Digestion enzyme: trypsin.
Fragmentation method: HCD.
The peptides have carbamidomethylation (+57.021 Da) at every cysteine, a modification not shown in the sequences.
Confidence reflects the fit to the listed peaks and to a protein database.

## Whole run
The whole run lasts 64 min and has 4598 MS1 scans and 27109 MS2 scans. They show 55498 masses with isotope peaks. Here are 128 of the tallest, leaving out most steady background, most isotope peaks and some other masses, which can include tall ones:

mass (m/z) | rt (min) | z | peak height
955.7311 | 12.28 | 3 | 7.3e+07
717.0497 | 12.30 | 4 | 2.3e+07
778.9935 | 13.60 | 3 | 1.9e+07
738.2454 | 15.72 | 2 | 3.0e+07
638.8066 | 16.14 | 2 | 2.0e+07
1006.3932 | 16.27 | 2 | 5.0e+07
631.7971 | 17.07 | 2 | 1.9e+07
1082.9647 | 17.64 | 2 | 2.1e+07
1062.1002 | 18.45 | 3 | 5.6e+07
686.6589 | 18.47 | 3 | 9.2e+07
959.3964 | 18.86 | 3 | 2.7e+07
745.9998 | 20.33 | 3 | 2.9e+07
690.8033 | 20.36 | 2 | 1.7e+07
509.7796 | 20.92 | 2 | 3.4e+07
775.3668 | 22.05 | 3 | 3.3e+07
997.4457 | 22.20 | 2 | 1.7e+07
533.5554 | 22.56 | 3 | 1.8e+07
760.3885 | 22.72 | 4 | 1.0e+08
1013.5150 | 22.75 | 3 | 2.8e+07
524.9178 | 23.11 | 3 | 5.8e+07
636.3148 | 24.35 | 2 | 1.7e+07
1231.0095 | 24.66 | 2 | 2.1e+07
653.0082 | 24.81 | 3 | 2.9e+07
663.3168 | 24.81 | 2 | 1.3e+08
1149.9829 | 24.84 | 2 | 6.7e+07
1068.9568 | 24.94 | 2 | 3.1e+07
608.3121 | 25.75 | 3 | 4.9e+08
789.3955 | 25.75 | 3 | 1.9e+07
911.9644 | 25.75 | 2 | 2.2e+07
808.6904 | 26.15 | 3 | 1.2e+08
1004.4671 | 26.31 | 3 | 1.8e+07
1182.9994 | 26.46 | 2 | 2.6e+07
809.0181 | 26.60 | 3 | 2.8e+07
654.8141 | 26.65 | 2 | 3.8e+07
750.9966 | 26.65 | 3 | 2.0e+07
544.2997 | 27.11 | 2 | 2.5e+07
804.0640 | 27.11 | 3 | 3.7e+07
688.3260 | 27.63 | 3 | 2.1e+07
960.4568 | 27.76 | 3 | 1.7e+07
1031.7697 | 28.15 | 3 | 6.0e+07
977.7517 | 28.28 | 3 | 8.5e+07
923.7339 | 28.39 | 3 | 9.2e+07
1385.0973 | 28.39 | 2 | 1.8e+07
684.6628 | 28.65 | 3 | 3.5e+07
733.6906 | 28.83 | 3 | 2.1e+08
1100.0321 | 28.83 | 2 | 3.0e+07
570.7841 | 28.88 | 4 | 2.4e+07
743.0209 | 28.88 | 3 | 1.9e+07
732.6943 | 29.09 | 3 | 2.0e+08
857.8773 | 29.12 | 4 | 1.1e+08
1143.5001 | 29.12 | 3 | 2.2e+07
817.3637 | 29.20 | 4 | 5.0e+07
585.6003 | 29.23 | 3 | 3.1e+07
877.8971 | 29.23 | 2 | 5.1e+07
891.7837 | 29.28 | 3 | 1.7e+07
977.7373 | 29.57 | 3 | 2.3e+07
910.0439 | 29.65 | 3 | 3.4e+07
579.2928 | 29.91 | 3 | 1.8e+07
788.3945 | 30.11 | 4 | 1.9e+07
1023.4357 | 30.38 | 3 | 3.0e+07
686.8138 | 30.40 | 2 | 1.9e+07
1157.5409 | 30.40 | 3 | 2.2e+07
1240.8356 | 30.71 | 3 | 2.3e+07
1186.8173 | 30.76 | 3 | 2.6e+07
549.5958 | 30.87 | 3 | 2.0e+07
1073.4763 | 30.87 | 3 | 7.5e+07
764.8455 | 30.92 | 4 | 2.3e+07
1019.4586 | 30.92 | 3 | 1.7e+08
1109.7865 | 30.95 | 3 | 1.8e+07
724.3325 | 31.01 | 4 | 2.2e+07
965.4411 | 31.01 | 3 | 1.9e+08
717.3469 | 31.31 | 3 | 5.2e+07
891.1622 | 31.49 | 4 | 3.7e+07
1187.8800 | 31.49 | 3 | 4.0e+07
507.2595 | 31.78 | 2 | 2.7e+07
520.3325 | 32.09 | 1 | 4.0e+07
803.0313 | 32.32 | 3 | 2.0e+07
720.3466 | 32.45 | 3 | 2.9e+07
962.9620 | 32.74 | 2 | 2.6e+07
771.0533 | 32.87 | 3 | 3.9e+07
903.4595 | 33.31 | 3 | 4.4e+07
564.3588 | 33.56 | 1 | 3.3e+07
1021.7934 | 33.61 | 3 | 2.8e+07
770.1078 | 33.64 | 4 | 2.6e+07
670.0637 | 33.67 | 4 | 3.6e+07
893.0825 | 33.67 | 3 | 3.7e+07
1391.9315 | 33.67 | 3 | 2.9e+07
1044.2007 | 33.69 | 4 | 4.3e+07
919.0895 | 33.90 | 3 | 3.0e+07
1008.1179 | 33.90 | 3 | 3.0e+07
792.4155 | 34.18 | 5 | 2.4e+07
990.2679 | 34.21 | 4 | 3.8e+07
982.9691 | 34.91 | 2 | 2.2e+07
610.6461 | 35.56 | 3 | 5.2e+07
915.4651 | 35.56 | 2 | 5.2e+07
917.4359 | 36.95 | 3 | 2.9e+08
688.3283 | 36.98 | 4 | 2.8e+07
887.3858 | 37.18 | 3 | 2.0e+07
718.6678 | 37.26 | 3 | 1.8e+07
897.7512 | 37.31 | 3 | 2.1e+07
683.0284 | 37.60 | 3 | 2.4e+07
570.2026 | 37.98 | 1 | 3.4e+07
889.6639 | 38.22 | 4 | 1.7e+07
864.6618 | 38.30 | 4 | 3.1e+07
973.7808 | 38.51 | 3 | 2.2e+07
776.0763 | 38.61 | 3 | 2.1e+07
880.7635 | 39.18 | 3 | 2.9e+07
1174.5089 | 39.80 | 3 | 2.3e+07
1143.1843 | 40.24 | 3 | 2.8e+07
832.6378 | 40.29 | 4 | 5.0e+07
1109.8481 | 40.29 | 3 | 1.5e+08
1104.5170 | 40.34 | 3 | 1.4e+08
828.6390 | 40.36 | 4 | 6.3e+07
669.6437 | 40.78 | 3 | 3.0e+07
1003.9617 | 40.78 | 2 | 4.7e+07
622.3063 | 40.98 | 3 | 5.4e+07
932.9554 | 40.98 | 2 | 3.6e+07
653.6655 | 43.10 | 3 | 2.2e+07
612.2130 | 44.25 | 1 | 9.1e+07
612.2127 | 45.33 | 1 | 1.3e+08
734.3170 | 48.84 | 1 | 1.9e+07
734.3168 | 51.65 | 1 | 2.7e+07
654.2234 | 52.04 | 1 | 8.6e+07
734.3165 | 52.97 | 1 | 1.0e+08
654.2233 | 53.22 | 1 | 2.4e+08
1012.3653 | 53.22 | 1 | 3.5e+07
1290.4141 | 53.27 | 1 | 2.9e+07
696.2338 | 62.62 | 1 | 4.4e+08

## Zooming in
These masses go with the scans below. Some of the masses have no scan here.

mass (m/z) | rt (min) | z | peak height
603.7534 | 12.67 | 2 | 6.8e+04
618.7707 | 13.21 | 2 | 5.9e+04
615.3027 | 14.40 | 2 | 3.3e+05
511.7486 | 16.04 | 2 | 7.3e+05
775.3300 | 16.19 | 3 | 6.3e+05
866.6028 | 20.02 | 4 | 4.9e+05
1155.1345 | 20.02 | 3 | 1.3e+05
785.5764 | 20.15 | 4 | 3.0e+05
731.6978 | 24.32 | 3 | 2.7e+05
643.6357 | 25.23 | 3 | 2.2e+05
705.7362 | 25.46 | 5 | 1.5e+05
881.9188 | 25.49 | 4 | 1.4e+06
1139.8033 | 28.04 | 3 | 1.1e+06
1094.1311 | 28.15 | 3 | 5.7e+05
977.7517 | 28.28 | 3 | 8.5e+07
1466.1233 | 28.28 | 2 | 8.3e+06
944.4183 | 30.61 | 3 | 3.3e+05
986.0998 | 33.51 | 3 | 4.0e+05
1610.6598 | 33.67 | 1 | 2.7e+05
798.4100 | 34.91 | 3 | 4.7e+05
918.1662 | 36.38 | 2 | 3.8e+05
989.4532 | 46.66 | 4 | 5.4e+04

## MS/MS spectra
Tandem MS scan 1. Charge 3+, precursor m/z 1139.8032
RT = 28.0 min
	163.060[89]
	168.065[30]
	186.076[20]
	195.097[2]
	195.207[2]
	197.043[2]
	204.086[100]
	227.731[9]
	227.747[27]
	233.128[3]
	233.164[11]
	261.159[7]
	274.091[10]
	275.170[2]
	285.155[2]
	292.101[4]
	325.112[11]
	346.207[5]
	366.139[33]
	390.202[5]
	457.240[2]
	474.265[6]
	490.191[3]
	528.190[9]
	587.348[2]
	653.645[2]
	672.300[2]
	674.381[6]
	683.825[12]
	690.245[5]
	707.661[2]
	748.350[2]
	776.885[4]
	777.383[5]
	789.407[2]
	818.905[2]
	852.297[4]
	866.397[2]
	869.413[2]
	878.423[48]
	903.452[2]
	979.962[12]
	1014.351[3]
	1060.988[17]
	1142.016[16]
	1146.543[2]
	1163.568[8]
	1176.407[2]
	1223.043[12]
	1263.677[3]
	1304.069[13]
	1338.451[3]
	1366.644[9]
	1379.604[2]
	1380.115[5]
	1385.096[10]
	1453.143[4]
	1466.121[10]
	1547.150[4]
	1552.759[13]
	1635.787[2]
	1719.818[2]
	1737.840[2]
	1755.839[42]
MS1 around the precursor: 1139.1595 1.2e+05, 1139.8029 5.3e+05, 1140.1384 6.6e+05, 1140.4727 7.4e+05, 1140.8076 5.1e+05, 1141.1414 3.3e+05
Best hit: FLEPYNDSIQAQK carrying about 1865 Da of N-glycan of unsettled composition (good, 90%)
Assigned peaks:
204.086	oxonium HexNAc
878.423	Y1 2+
1755.839	Y1
366.139	oxonium HexHexNAc
168.065	oxonium HexNAc-2H2O
186.076	oxonium HexNAc-H2O
1060.988	Y3 2+
1142.016	Y4 2+
1552.759	Y0
979.962	Y2 2+
1223.043	Y5 2+
233.164	a2
528.190	oxonium Hex2HexNAc
1163.568	y10
261.159	b2
474.265	y4
674.381	y6
346.207	y3
777.383	Y0 2+ isotope
390.202	b3
776.885	Y0 2+
490.191	internal-PYND
789.407	y7
707.661	Y3 3+
275.170	y2
653.645	Y2 3+
903.452	y8
1146.543	y10-NH3
587.348	y5
457.240	y4-NH3

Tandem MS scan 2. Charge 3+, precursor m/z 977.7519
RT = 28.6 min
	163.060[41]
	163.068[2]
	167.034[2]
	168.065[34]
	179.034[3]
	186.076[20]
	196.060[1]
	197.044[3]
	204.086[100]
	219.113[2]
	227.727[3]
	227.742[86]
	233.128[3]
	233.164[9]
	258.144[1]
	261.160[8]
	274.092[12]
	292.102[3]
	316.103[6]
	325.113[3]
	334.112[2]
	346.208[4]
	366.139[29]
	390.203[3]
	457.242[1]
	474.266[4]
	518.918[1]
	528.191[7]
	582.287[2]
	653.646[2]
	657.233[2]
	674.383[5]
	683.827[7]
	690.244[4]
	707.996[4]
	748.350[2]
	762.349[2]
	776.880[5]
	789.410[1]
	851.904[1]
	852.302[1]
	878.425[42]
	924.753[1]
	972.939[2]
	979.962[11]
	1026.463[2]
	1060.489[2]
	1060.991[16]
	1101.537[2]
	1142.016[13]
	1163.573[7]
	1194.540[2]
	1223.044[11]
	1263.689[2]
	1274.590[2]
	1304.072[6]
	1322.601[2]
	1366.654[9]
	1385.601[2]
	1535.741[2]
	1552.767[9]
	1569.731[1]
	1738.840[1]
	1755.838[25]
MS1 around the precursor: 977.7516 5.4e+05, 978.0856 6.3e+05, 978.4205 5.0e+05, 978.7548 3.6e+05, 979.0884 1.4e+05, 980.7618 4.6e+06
Best hit: FLEPYNDSIQAQK with an N-glycan of about 1378 Da, composition not settled (good, 90%)
Assigned peaks:
204.086	oxonium HexNAc
878.425	Y1 2+
168.065	oxonium HexNAc-2H2O
366.139	oxonium HexHexNAc
1755.838	Y1
186.076	oxonium HexNAc-H2O
1060.991	Y3 2+
1142.016	Y4 2+
979.962	Y2 2+
1223.044	Y5 2+
233.164	a2
1552.767	Y0
261.160	b2
528.191	oxonium Hex2HexNAc
1163.573	y10
776.880	Y0 2+
674.383	y6
346.208	y3
474.266	y4
390.203	b3
653.646	Y2 3+
582.287	y10 2+
1274.590	y11-H2O
258.144	y2-NH3
789.410	y7
457.242	y4-NH3

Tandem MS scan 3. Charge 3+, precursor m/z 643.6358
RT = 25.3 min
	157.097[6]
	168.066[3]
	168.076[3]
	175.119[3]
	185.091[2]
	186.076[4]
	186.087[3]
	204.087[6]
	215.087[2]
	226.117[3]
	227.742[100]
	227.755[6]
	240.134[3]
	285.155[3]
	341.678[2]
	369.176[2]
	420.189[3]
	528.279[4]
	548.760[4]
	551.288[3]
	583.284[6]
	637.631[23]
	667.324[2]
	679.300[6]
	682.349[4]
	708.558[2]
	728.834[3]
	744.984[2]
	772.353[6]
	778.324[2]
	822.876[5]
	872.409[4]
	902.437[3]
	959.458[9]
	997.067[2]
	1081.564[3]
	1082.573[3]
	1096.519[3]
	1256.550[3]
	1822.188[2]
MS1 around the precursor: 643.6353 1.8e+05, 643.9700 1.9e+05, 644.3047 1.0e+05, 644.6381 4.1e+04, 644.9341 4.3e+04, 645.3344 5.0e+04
Best hit: QGVTSVTCHGGYVYSTGR (firm, 99%)
Assigned peaks:
637.631	precursor-H2O 3+
959.458	y9
772.353	y14 2+
583.284	y5
679.300	y12 2+
822.876	y15 2+
872.409	y16 2+
548.760	y10 2+
682.349	y6
175.119	y1
728.834	y13 2+
902.437	y8
285.155	b3
1096.519	y10
168.076	b2-H2O
1256.550	y11
186.087	b2
369.176	b4-NH3
341.678	y6 2+

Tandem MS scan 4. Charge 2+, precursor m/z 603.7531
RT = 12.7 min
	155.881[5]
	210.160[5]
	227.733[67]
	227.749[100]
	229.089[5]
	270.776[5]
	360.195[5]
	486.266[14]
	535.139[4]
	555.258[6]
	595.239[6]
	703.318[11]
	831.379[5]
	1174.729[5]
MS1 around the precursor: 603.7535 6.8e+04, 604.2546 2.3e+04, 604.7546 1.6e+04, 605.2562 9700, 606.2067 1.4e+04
Best hit: GASCQGCPNQK (good, 90%)
Assigned peaks:
486.266	y4
703.318	y6
595.239	precursor-NH3 2+
831.379	y7

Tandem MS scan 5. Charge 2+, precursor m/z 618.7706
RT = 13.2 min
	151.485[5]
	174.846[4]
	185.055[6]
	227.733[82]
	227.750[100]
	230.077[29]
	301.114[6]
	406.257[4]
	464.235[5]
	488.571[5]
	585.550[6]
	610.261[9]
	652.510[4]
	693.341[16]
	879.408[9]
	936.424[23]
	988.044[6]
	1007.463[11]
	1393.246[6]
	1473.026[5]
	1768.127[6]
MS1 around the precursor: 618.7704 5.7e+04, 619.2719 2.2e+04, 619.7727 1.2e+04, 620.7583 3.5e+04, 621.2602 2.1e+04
Best hit: DNAGGETQTTDK (good, 90%)
Assigned peaks:
230.077	b2
936.424	y9
693.341	y6
1007.463	y10
610.261	precursor-NH3 2+
879.408	y8
301.114	b3
464.235	y4

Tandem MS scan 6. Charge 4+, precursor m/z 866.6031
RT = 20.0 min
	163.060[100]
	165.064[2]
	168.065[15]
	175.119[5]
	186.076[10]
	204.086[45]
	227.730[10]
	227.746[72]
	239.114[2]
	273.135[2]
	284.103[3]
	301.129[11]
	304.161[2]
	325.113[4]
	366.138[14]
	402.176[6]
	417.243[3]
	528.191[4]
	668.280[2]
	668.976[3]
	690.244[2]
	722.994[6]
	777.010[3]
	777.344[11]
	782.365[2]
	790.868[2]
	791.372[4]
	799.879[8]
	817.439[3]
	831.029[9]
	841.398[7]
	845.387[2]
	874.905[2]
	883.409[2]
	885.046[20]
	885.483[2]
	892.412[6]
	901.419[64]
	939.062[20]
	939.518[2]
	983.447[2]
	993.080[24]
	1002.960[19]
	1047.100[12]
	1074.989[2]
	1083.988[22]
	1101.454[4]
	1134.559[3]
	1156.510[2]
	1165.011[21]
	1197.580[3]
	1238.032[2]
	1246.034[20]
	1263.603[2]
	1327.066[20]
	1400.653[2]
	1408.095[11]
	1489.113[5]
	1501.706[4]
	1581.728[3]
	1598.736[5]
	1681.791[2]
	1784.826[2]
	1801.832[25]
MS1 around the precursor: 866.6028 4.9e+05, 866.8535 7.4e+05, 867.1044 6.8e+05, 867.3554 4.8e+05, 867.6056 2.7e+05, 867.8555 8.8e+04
Best hit: YHTHEN[Glycan:HexNAc2Hex9]GTLEIER (good, 90%)
Assigned peaks:
901.419	Y1 2+
204.086	oxonium HexNAc
1801.832	Y1
1083.988	Y3 2+
1165.011	Y4 2+
1246.034	Y5 2+
1002.960	Y2 2+
168.065	oxonium HexNAc-2H2O
366.138	oxonium HexHexNAc
301.129	b2
186.076	oxonium HexNAc-H2O
831.029	Y5 3+
799.879	Y0 2+
402.176	b3
722.994	Y3 3+
1598.736	Y0
175.119	y1
528.191	oxonium Hex2HexNAc
817.439	y7
777.010	Y4 3+
668.976	Y2 3+
1197.580	y10
417.243	y3
239.114	internal-HT
668.280	b5
273.135	a2
304.161	y2

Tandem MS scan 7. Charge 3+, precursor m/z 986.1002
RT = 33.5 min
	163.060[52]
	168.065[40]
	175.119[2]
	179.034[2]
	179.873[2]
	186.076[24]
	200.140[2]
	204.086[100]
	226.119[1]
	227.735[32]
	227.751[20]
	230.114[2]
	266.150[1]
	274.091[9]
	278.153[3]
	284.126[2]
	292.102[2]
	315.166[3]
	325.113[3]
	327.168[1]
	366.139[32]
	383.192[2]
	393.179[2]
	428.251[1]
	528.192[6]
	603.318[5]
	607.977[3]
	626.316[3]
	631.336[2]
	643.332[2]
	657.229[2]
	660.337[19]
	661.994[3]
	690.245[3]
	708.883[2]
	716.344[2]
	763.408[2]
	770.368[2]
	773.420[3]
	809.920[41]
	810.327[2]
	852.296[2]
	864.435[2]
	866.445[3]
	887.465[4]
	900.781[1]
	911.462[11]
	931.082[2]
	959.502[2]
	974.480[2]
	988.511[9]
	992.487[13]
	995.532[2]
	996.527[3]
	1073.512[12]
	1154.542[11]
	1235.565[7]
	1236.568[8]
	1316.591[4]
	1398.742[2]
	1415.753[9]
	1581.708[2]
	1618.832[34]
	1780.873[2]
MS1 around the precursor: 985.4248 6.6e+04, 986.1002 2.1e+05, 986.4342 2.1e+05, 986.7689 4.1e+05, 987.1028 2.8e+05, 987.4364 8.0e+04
Best hit: LSNITNIGPLDMK with an N-glycan of about 1541 Da, composition not settled (good, 90%)
Assigned peaks:
204.086	oxonium HexNAc
809.920	Y1 2+
168.065	oxonium HexNAc-2H2O
1618.832	Y1
366.139	oxonium HexHexNAc
186.076	oxonium HexNAc-H2O
660.337	y6
992.487	Y3 2+
1073.512	Y4 2+
1154.542	Y5 2+
911.462	Y2 2+
988.511	y9
1415.753	Y0
528.192	oxonium Hex2HexNAc
603.318	y5
887.465	y8
278.153	y2
626.316	b6-NH3
607.977	Y2 3+
661.994	Y3 3+
773.420	y7
315.166	b3
393.179	y3
383.192	internal-GPLD
428.251	b4

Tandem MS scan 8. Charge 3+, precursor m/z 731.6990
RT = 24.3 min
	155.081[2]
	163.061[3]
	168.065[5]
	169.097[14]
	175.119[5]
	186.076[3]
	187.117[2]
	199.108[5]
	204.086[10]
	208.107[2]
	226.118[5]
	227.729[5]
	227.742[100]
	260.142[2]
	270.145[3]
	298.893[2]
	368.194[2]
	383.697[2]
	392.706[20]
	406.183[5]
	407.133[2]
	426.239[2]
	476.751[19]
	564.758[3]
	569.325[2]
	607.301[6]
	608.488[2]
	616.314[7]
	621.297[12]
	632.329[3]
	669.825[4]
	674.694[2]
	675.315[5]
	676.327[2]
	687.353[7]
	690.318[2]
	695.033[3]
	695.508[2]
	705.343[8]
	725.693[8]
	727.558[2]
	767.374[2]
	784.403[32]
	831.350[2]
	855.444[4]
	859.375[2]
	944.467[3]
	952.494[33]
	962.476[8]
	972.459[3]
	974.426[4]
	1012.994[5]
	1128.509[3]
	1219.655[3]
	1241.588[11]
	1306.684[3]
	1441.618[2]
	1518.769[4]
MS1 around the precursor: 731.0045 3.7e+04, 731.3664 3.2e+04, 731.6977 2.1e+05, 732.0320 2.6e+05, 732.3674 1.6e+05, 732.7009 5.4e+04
Best hit: APTPGGGHPDSPGLPAPAGQQQR (firm, 99%)
Assigned peaks:
952.494	y9
784.403	y7
392.706	y7 2+
476.751	y9 2+
169.097	b2
621.297	b14 2+
1241.588	b14
725.693	precursor-H2O 3+
705.343	b16 2+
962.476	y20 2+
616.314	y5
687.353	y6
675.315	b8
226.118	internal-PAG
175.119	y1
199.108	internal-PT
1012.994	y21 2+
406.183	internal-PGGGH
855.444	y8
669.825	b15 2+
974.426	b11
1518.769	y15
564.758	b13 2+
1128.509	b13
270.145	b3
1306.684	y13
1219.655	y12
155.081	internal-PG
767.374	y7-NH3

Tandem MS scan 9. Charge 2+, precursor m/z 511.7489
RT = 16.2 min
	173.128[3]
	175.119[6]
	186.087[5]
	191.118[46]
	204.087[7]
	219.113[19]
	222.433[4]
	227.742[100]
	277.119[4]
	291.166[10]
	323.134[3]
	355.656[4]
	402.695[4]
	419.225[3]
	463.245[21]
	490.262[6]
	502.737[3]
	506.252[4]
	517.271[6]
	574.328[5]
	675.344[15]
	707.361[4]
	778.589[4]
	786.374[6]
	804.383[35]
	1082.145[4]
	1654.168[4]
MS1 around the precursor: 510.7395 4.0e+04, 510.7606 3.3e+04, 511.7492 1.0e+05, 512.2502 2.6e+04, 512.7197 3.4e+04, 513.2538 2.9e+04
Best hit: AFEGQAQSGK (firm, 99%)
Assigned peaks:
191.118	a2
804.383	y8
219.113	b2
675.344	y7
291.166	y3
490.262	y5
786.374	y8-H2O
186.087	internal-GQ
277.119	internal-FE
402.695	y8 2+
419.225	y4

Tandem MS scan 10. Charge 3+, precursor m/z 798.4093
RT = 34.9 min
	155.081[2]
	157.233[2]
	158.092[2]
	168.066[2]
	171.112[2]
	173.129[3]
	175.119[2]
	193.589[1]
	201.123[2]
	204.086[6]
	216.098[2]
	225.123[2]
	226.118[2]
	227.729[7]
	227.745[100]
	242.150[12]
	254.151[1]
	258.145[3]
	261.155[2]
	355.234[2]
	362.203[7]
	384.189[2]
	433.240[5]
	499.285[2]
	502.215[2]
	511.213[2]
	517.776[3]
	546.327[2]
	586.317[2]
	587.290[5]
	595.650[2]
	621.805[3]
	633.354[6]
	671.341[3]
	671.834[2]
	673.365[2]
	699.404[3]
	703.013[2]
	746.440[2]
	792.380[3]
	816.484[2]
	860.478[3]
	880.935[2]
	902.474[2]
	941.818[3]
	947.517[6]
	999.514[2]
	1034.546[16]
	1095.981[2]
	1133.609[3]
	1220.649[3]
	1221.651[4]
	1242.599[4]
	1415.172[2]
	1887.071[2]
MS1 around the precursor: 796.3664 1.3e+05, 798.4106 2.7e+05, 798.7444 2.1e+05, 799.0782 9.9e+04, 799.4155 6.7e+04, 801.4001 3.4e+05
Best hit: LQLGSSLDSSNASVSSNLSLASQK (firm, 99%)
Assigned peaks:
1034.546	y10
242.150	b2
362.203	y3
633.354	y6
947.517	y9
433.240	y4
1242.599	b13-H2O
1221.651	y12 isotope
699.404	b7
860.478	y8
517.776	y10 2+
1220.649	y12
1133.609	y11
258.145	y2-NH3
546.327	y5
746.440	y7
355.234	b3
225.123	b2-NH3
586.317	b6
499.285	b5

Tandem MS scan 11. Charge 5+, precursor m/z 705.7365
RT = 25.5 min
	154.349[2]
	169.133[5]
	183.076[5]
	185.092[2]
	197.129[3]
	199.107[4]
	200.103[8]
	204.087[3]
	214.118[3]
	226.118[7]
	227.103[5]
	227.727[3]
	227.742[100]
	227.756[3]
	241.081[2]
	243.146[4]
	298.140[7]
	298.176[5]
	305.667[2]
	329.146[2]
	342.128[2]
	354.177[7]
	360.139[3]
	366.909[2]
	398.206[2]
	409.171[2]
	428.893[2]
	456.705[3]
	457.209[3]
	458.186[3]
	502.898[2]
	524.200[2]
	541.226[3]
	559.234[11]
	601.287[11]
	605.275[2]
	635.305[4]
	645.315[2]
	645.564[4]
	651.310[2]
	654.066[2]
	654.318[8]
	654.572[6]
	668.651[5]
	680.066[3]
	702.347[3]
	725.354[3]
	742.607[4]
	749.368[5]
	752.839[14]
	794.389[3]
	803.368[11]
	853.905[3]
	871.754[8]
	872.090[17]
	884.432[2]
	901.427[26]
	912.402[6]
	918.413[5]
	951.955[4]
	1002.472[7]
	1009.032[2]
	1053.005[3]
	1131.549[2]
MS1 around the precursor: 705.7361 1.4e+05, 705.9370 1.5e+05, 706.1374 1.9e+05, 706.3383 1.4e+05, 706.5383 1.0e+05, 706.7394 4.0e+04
Best hit: AQEETPQQPEAAAAVTTPVTPAGHSHPETNSNEK (good, 90%)
Assigned peaks:
901.427	y17 2+
872.090	y26 3+ isotope
752.839	y14 2+
601.287	y17 3+
559.234	b5
803.368	y15 2+
200.103	b2
871.754	y26 3+
226.118	internal-PAG
298.140	internal-PEA
354.177	internal-PQQ
1002.472	y19 2+
912.402	b8
918.413	y8
298.176	internal-TPV
668.651	y19 3+
183.076	b2-NH3
951.955	y18 2+
458.186	b4
541.226	b5-H2O
725.354	y21 3+
214.118	internal-AAA
360.139	internal-EET
651.310	internal-PQQPEA
342.128	internal-EET-H2O
329.146	b3

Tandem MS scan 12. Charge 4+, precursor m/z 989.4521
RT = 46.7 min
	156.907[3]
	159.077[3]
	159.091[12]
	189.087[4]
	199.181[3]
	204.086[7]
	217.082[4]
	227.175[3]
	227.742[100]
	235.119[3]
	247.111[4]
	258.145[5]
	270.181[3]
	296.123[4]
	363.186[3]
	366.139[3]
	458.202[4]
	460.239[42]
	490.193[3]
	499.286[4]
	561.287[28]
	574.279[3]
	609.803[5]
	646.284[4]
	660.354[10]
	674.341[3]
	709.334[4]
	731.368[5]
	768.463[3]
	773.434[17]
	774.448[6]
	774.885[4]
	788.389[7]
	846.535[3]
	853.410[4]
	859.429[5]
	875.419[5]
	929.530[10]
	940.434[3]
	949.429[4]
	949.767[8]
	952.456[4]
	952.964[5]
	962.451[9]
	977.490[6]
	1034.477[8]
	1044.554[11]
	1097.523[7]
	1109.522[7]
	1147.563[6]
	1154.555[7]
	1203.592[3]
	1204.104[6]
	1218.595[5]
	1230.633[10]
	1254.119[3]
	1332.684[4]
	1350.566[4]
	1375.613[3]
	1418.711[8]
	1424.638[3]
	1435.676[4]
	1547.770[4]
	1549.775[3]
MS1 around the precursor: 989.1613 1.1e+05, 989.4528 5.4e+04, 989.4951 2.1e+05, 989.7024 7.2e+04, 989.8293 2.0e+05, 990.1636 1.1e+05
Best hit: TGLQVIGVIENMSGFACPHCAECTNVFSSGGGEELAR (good, 90%)
Assigned peaks:
962.451	y10
1109.522	y11
788.389	y8
875.419	y9
731.368	y7
499.286	b5
1350.566	y25 2+
159.077	b2
674.341	y6
768.463	b8
Looks chimeric with: ILGQEGDASYLASEISTWDGVIVTPSEK/3 at m/z 989.16, with b2 227.175, y3 363.186, y4 460.239, y5 561.287, y6 660.354, y7 773.434, y9 929.530, b10 1034.477, y10 1044.554, b11 1147.563, b12 1218.595, y11 1230.633, y13 1418.711

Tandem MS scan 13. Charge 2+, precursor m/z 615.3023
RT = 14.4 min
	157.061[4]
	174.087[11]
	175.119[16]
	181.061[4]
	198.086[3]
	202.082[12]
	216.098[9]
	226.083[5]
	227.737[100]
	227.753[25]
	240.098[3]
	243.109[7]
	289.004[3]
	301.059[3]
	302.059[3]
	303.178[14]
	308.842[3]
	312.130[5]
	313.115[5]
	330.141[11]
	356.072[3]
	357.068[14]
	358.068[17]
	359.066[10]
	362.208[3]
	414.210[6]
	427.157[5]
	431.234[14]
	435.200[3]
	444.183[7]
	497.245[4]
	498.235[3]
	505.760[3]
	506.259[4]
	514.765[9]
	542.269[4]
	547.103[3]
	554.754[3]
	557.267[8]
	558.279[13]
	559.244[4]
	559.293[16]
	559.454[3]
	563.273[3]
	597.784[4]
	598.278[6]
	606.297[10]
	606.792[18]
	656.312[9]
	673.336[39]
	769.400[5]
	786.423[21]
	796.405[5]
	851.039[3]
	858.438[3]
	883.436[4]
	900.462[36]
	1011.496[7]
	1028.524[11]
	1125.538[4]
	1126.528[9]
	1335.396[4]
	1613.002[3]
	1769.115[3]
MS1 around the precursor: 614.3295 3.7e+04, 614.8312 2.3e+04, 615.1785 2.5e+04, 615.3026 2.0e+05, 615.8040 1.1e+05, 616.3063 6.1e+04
Best hit: NSQNLNQQQR (firm, 99%)
Assigned peaks:
673.336	y5
900.462	y7
786.423	y6
606.792	precursor-NH3 2+
175.119	y1
559.293	y4
431.234	y3
303.178	y2
558.279	y9 2+
202.082	b2
174.087	a2
1028.524	y8
330.141	b3
606.297	precursor-H2O 2+
656.312	y5-NH3
216.098	internal-SQ
514.765	y8 2+
557.267	b5
444.183	b4
243.109	internal-QN
1011.496	y8-NH3
414.210	y3-NH3
427.157	b4-NH3
313.115	b3-NH3
312.130	b3-H2O
769.400	y6-NH3
542.269	y4-NH3
883.436	y7-NH3
198.086	internal-SQ-H2O

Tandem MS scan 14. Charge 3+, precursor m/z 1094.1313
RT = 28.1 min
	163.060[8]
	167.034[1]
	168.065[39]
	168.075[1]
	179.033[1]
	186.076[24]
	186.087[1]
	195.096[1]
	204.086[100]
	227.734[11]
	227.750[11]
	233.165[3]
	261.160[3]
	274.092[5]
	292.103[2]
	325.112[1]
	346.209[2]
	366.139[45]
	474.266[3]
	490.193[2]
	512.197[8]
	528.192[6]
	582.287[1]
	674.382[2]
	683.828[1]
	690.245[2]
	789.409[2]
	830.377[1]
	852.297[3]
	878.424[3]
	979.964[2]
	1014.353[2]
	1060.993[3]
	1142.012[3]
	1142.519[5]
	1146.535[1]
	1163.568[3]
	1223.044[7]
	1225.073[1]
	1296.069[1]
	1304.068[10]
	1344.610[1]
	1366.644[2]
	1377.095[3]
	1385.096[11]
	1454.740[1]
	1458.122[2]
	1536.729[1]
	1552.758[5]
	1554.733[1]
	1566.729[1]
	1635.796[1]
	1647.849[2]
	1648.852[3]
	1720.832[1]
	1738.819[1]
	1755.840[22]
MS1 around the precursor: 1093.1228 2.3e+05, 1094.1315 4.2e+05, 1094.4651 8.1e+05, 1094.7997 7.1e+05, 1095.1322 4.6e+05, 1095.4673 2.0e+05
Best hit: FLEPYNDSIQAQK, glycosylated (about 1728 Da of glycan, composition uncertain) (good, 90%)
Assigned peaks:
204.086	oxonium HexNAc
366.139	oxonium HexHexNAc
168.065	oxonium HexNAc-2H2O
186.076	oxonium HexNAc-H2O
1755.840	Y1
512.197	oxonium HexHexNAcFuc
1223.044	Y5 2+
528.192	oxonium Hex2HexNAc
1552.758	Y0
1142.519	Y4 2+ isotope
1163.568	y10
878.424	Y1 2+
1142.012	Y4 2+
261.160	b2
474.266	y4
1060.993	Y3 2+
233.165	a2
979.964	Y2 2+
674.382	y6
490.193	internal-PYND
346.209	y3
789.409	y7
582.287	y10 2+
1146.535	y10-NH3

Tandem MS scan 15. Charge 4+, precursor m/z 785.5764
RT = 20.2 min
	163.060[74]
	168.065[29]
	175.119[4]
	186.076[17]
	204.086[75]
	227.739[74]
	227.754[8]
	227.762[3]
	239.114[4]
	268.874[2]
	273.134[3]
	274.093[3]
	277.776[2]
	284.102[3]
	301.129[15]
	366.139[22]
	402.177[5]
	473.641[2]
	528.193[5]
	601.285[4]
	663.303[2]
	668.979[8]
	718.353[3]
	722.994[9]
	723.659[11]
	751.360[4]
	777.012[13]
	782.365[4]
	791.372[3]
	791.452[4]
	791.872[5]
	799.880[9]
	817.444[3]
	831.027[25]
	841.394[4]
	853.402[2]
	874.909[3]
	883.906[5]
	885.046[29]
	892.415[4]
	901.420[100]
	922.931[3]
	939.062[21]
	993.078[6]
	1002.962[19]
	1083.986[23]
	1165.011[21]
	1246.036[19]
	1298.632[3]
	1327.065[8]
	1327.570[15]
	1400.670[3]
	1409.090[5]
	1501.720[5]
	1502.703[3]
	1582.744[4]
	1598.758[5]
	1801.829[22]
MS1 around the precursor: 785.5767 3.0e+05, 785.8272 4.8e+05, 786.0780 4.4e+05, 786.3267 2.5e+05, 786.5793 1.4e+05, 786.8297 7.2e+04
Best hit: YHTHEN[Glycan:HexNAc2Hex7]GTLEIER (good, 90%)
Assigned peaks:
901.420	Y1 2+
204.086	oxonium HexNAc
168.065	oxonium HexNAc-2H2O
831.027	Y5 3+
1083.986	Y3 2+
1801.829	Y1
366.139	oxonium HexHexNAc
1165.011	Y4 2+
1246.036	Y5 2+
1002.962	Y2 2+
186.076	oxonium HexNAc-H2O
301.129	b2
777.012	Y4 3+
799.880	Y0 2+
722.994	Y3 3+
668.979	Y2 3+
402.177	b3
528.193	oxonium Hex2HexNAc
1598.758	Y0
175.119	y1
601.285	Y1 3+
239.114	internal-HT
817.444	y7
1298.632	y11
273.134	a2
718.353	y12 2+

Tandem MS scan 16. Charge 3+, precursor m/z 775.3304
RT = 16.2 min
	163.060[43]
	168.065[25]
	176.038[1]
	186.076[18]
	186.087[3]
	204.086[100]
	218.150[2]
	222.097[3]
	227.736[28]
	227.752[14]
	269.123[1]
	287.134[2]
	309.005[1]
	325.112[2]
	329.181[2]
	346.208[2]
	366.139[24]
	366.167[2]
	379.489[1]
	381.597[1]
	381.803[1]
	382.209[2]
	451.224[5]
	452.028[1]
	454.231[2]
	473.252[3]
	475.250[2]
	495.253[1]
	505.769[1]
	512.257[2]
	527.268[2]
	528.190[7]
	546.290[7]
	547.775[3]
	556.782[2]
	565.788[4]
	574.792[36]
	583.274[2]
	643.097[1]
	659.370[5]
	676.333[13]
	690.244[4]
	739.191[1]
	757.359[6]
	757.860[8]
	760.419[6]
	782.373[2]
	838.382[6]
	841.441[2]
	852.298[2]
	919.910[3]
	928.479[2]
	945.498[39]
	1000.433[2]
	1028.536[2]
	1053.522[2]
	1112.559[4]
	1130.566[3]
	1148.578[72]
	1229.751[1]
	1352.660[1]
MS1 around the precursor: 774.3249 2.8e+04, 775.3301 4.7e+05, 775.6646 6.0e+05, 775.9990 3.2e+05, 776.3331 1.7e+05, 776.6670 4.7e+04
Best hit: N[Glycan:HexNAc2Hex6]ATLAEQAK (good, 90%)
Assigned peaks:
204.086	oxonium HexNAc
1148.578	Y1
945.498	Y0
574.792	Y1 2+
168.065	oxonium HexNAc-2H2O
366.139	oxonium HexHexNAc
186.076	oxonium HexNAc-H2O
676.333	Y2 2+
757.860	Y3 2+ isotope
528.190	oxonium Hex2HexNAc
546.290	y5
757.359	Y3 2+
760.419	y7
838.382	Y4 2+
451.224	Y2 3+
659.370	y6
473.252	Y0 2+
186.087	b2
475.250	y4
329.181	y3-NH3
346.208	y3
583.274	b6-NH3
218.150	y2
382.209	b4-H2O
782.373	b8-NH3
454.231	b5-NH3
287.134	b3
269.123	b3-H2O

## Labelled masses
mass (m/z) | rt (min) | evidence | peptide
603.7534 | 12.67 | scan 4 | GASCQGCPNQK
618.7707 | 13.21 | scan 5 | DNAGGETQTTDK
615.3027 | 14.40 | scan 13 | NSQNLNQQQR
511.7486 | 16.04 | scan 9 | AFEGQAQSGK
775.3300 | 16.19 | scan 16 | N[Glycan:HexNAc2Hex6]ATLAEQAK
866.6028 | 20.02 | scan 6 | YHTHEN[Glycan:HexNAc2Hex9]GTLEIER
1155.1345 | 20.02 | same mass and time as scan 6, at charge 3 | YHTHEN[Glycan:HexNAc2Hex9]GTLEIER
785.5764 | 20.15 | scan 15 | YHTHEN[Glycan:HexNAc2Hex7]GTLEIER
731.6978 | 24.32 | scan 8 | APTPGGGHPDSPGLPAPAGQQQR
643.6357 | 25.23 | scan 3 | QGVTSVTCHGGYVYSTGR
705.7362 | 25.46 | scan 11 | AQEETPQQPEAAAAVTTPVTPAGHSHPETNSNEK
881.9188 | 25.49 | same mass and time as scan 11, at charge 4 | AQEETPQQPEAAAAVTTPVTPAGHSHPETNSNEK
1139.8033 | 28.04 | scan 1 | FLEPYNDSIQAQK, glycosylated (about 1865 Da of glycan, composition uncertain)
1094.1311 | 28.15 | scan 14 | FLEPYNDSIQAQK plus an N-glycan near 1728 Da; its composition is open
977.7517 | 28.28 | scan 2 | FLEPYNDSIQAQK, glycosylated (about 1378 Da of glycan, composition uncertain)
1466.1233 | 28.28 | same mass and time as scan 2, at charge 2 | FLEPYNDSIQAQK, glycosylated (about 1378 Da of glycan, composition uncertain)
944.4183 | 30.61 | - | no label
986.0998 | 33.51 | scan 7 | LSNITNIGPLDMK plus an N-glycan near 1541 Da; its composition is open
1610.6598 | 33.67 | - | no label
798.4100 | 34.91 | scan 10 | LQLGSSLDSSNASVSSNLSLASQK
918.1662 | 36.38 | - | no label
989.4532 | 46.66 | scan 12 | TGLQVIGVIENMSGFACPHCAECTNVFSSGGGEELAR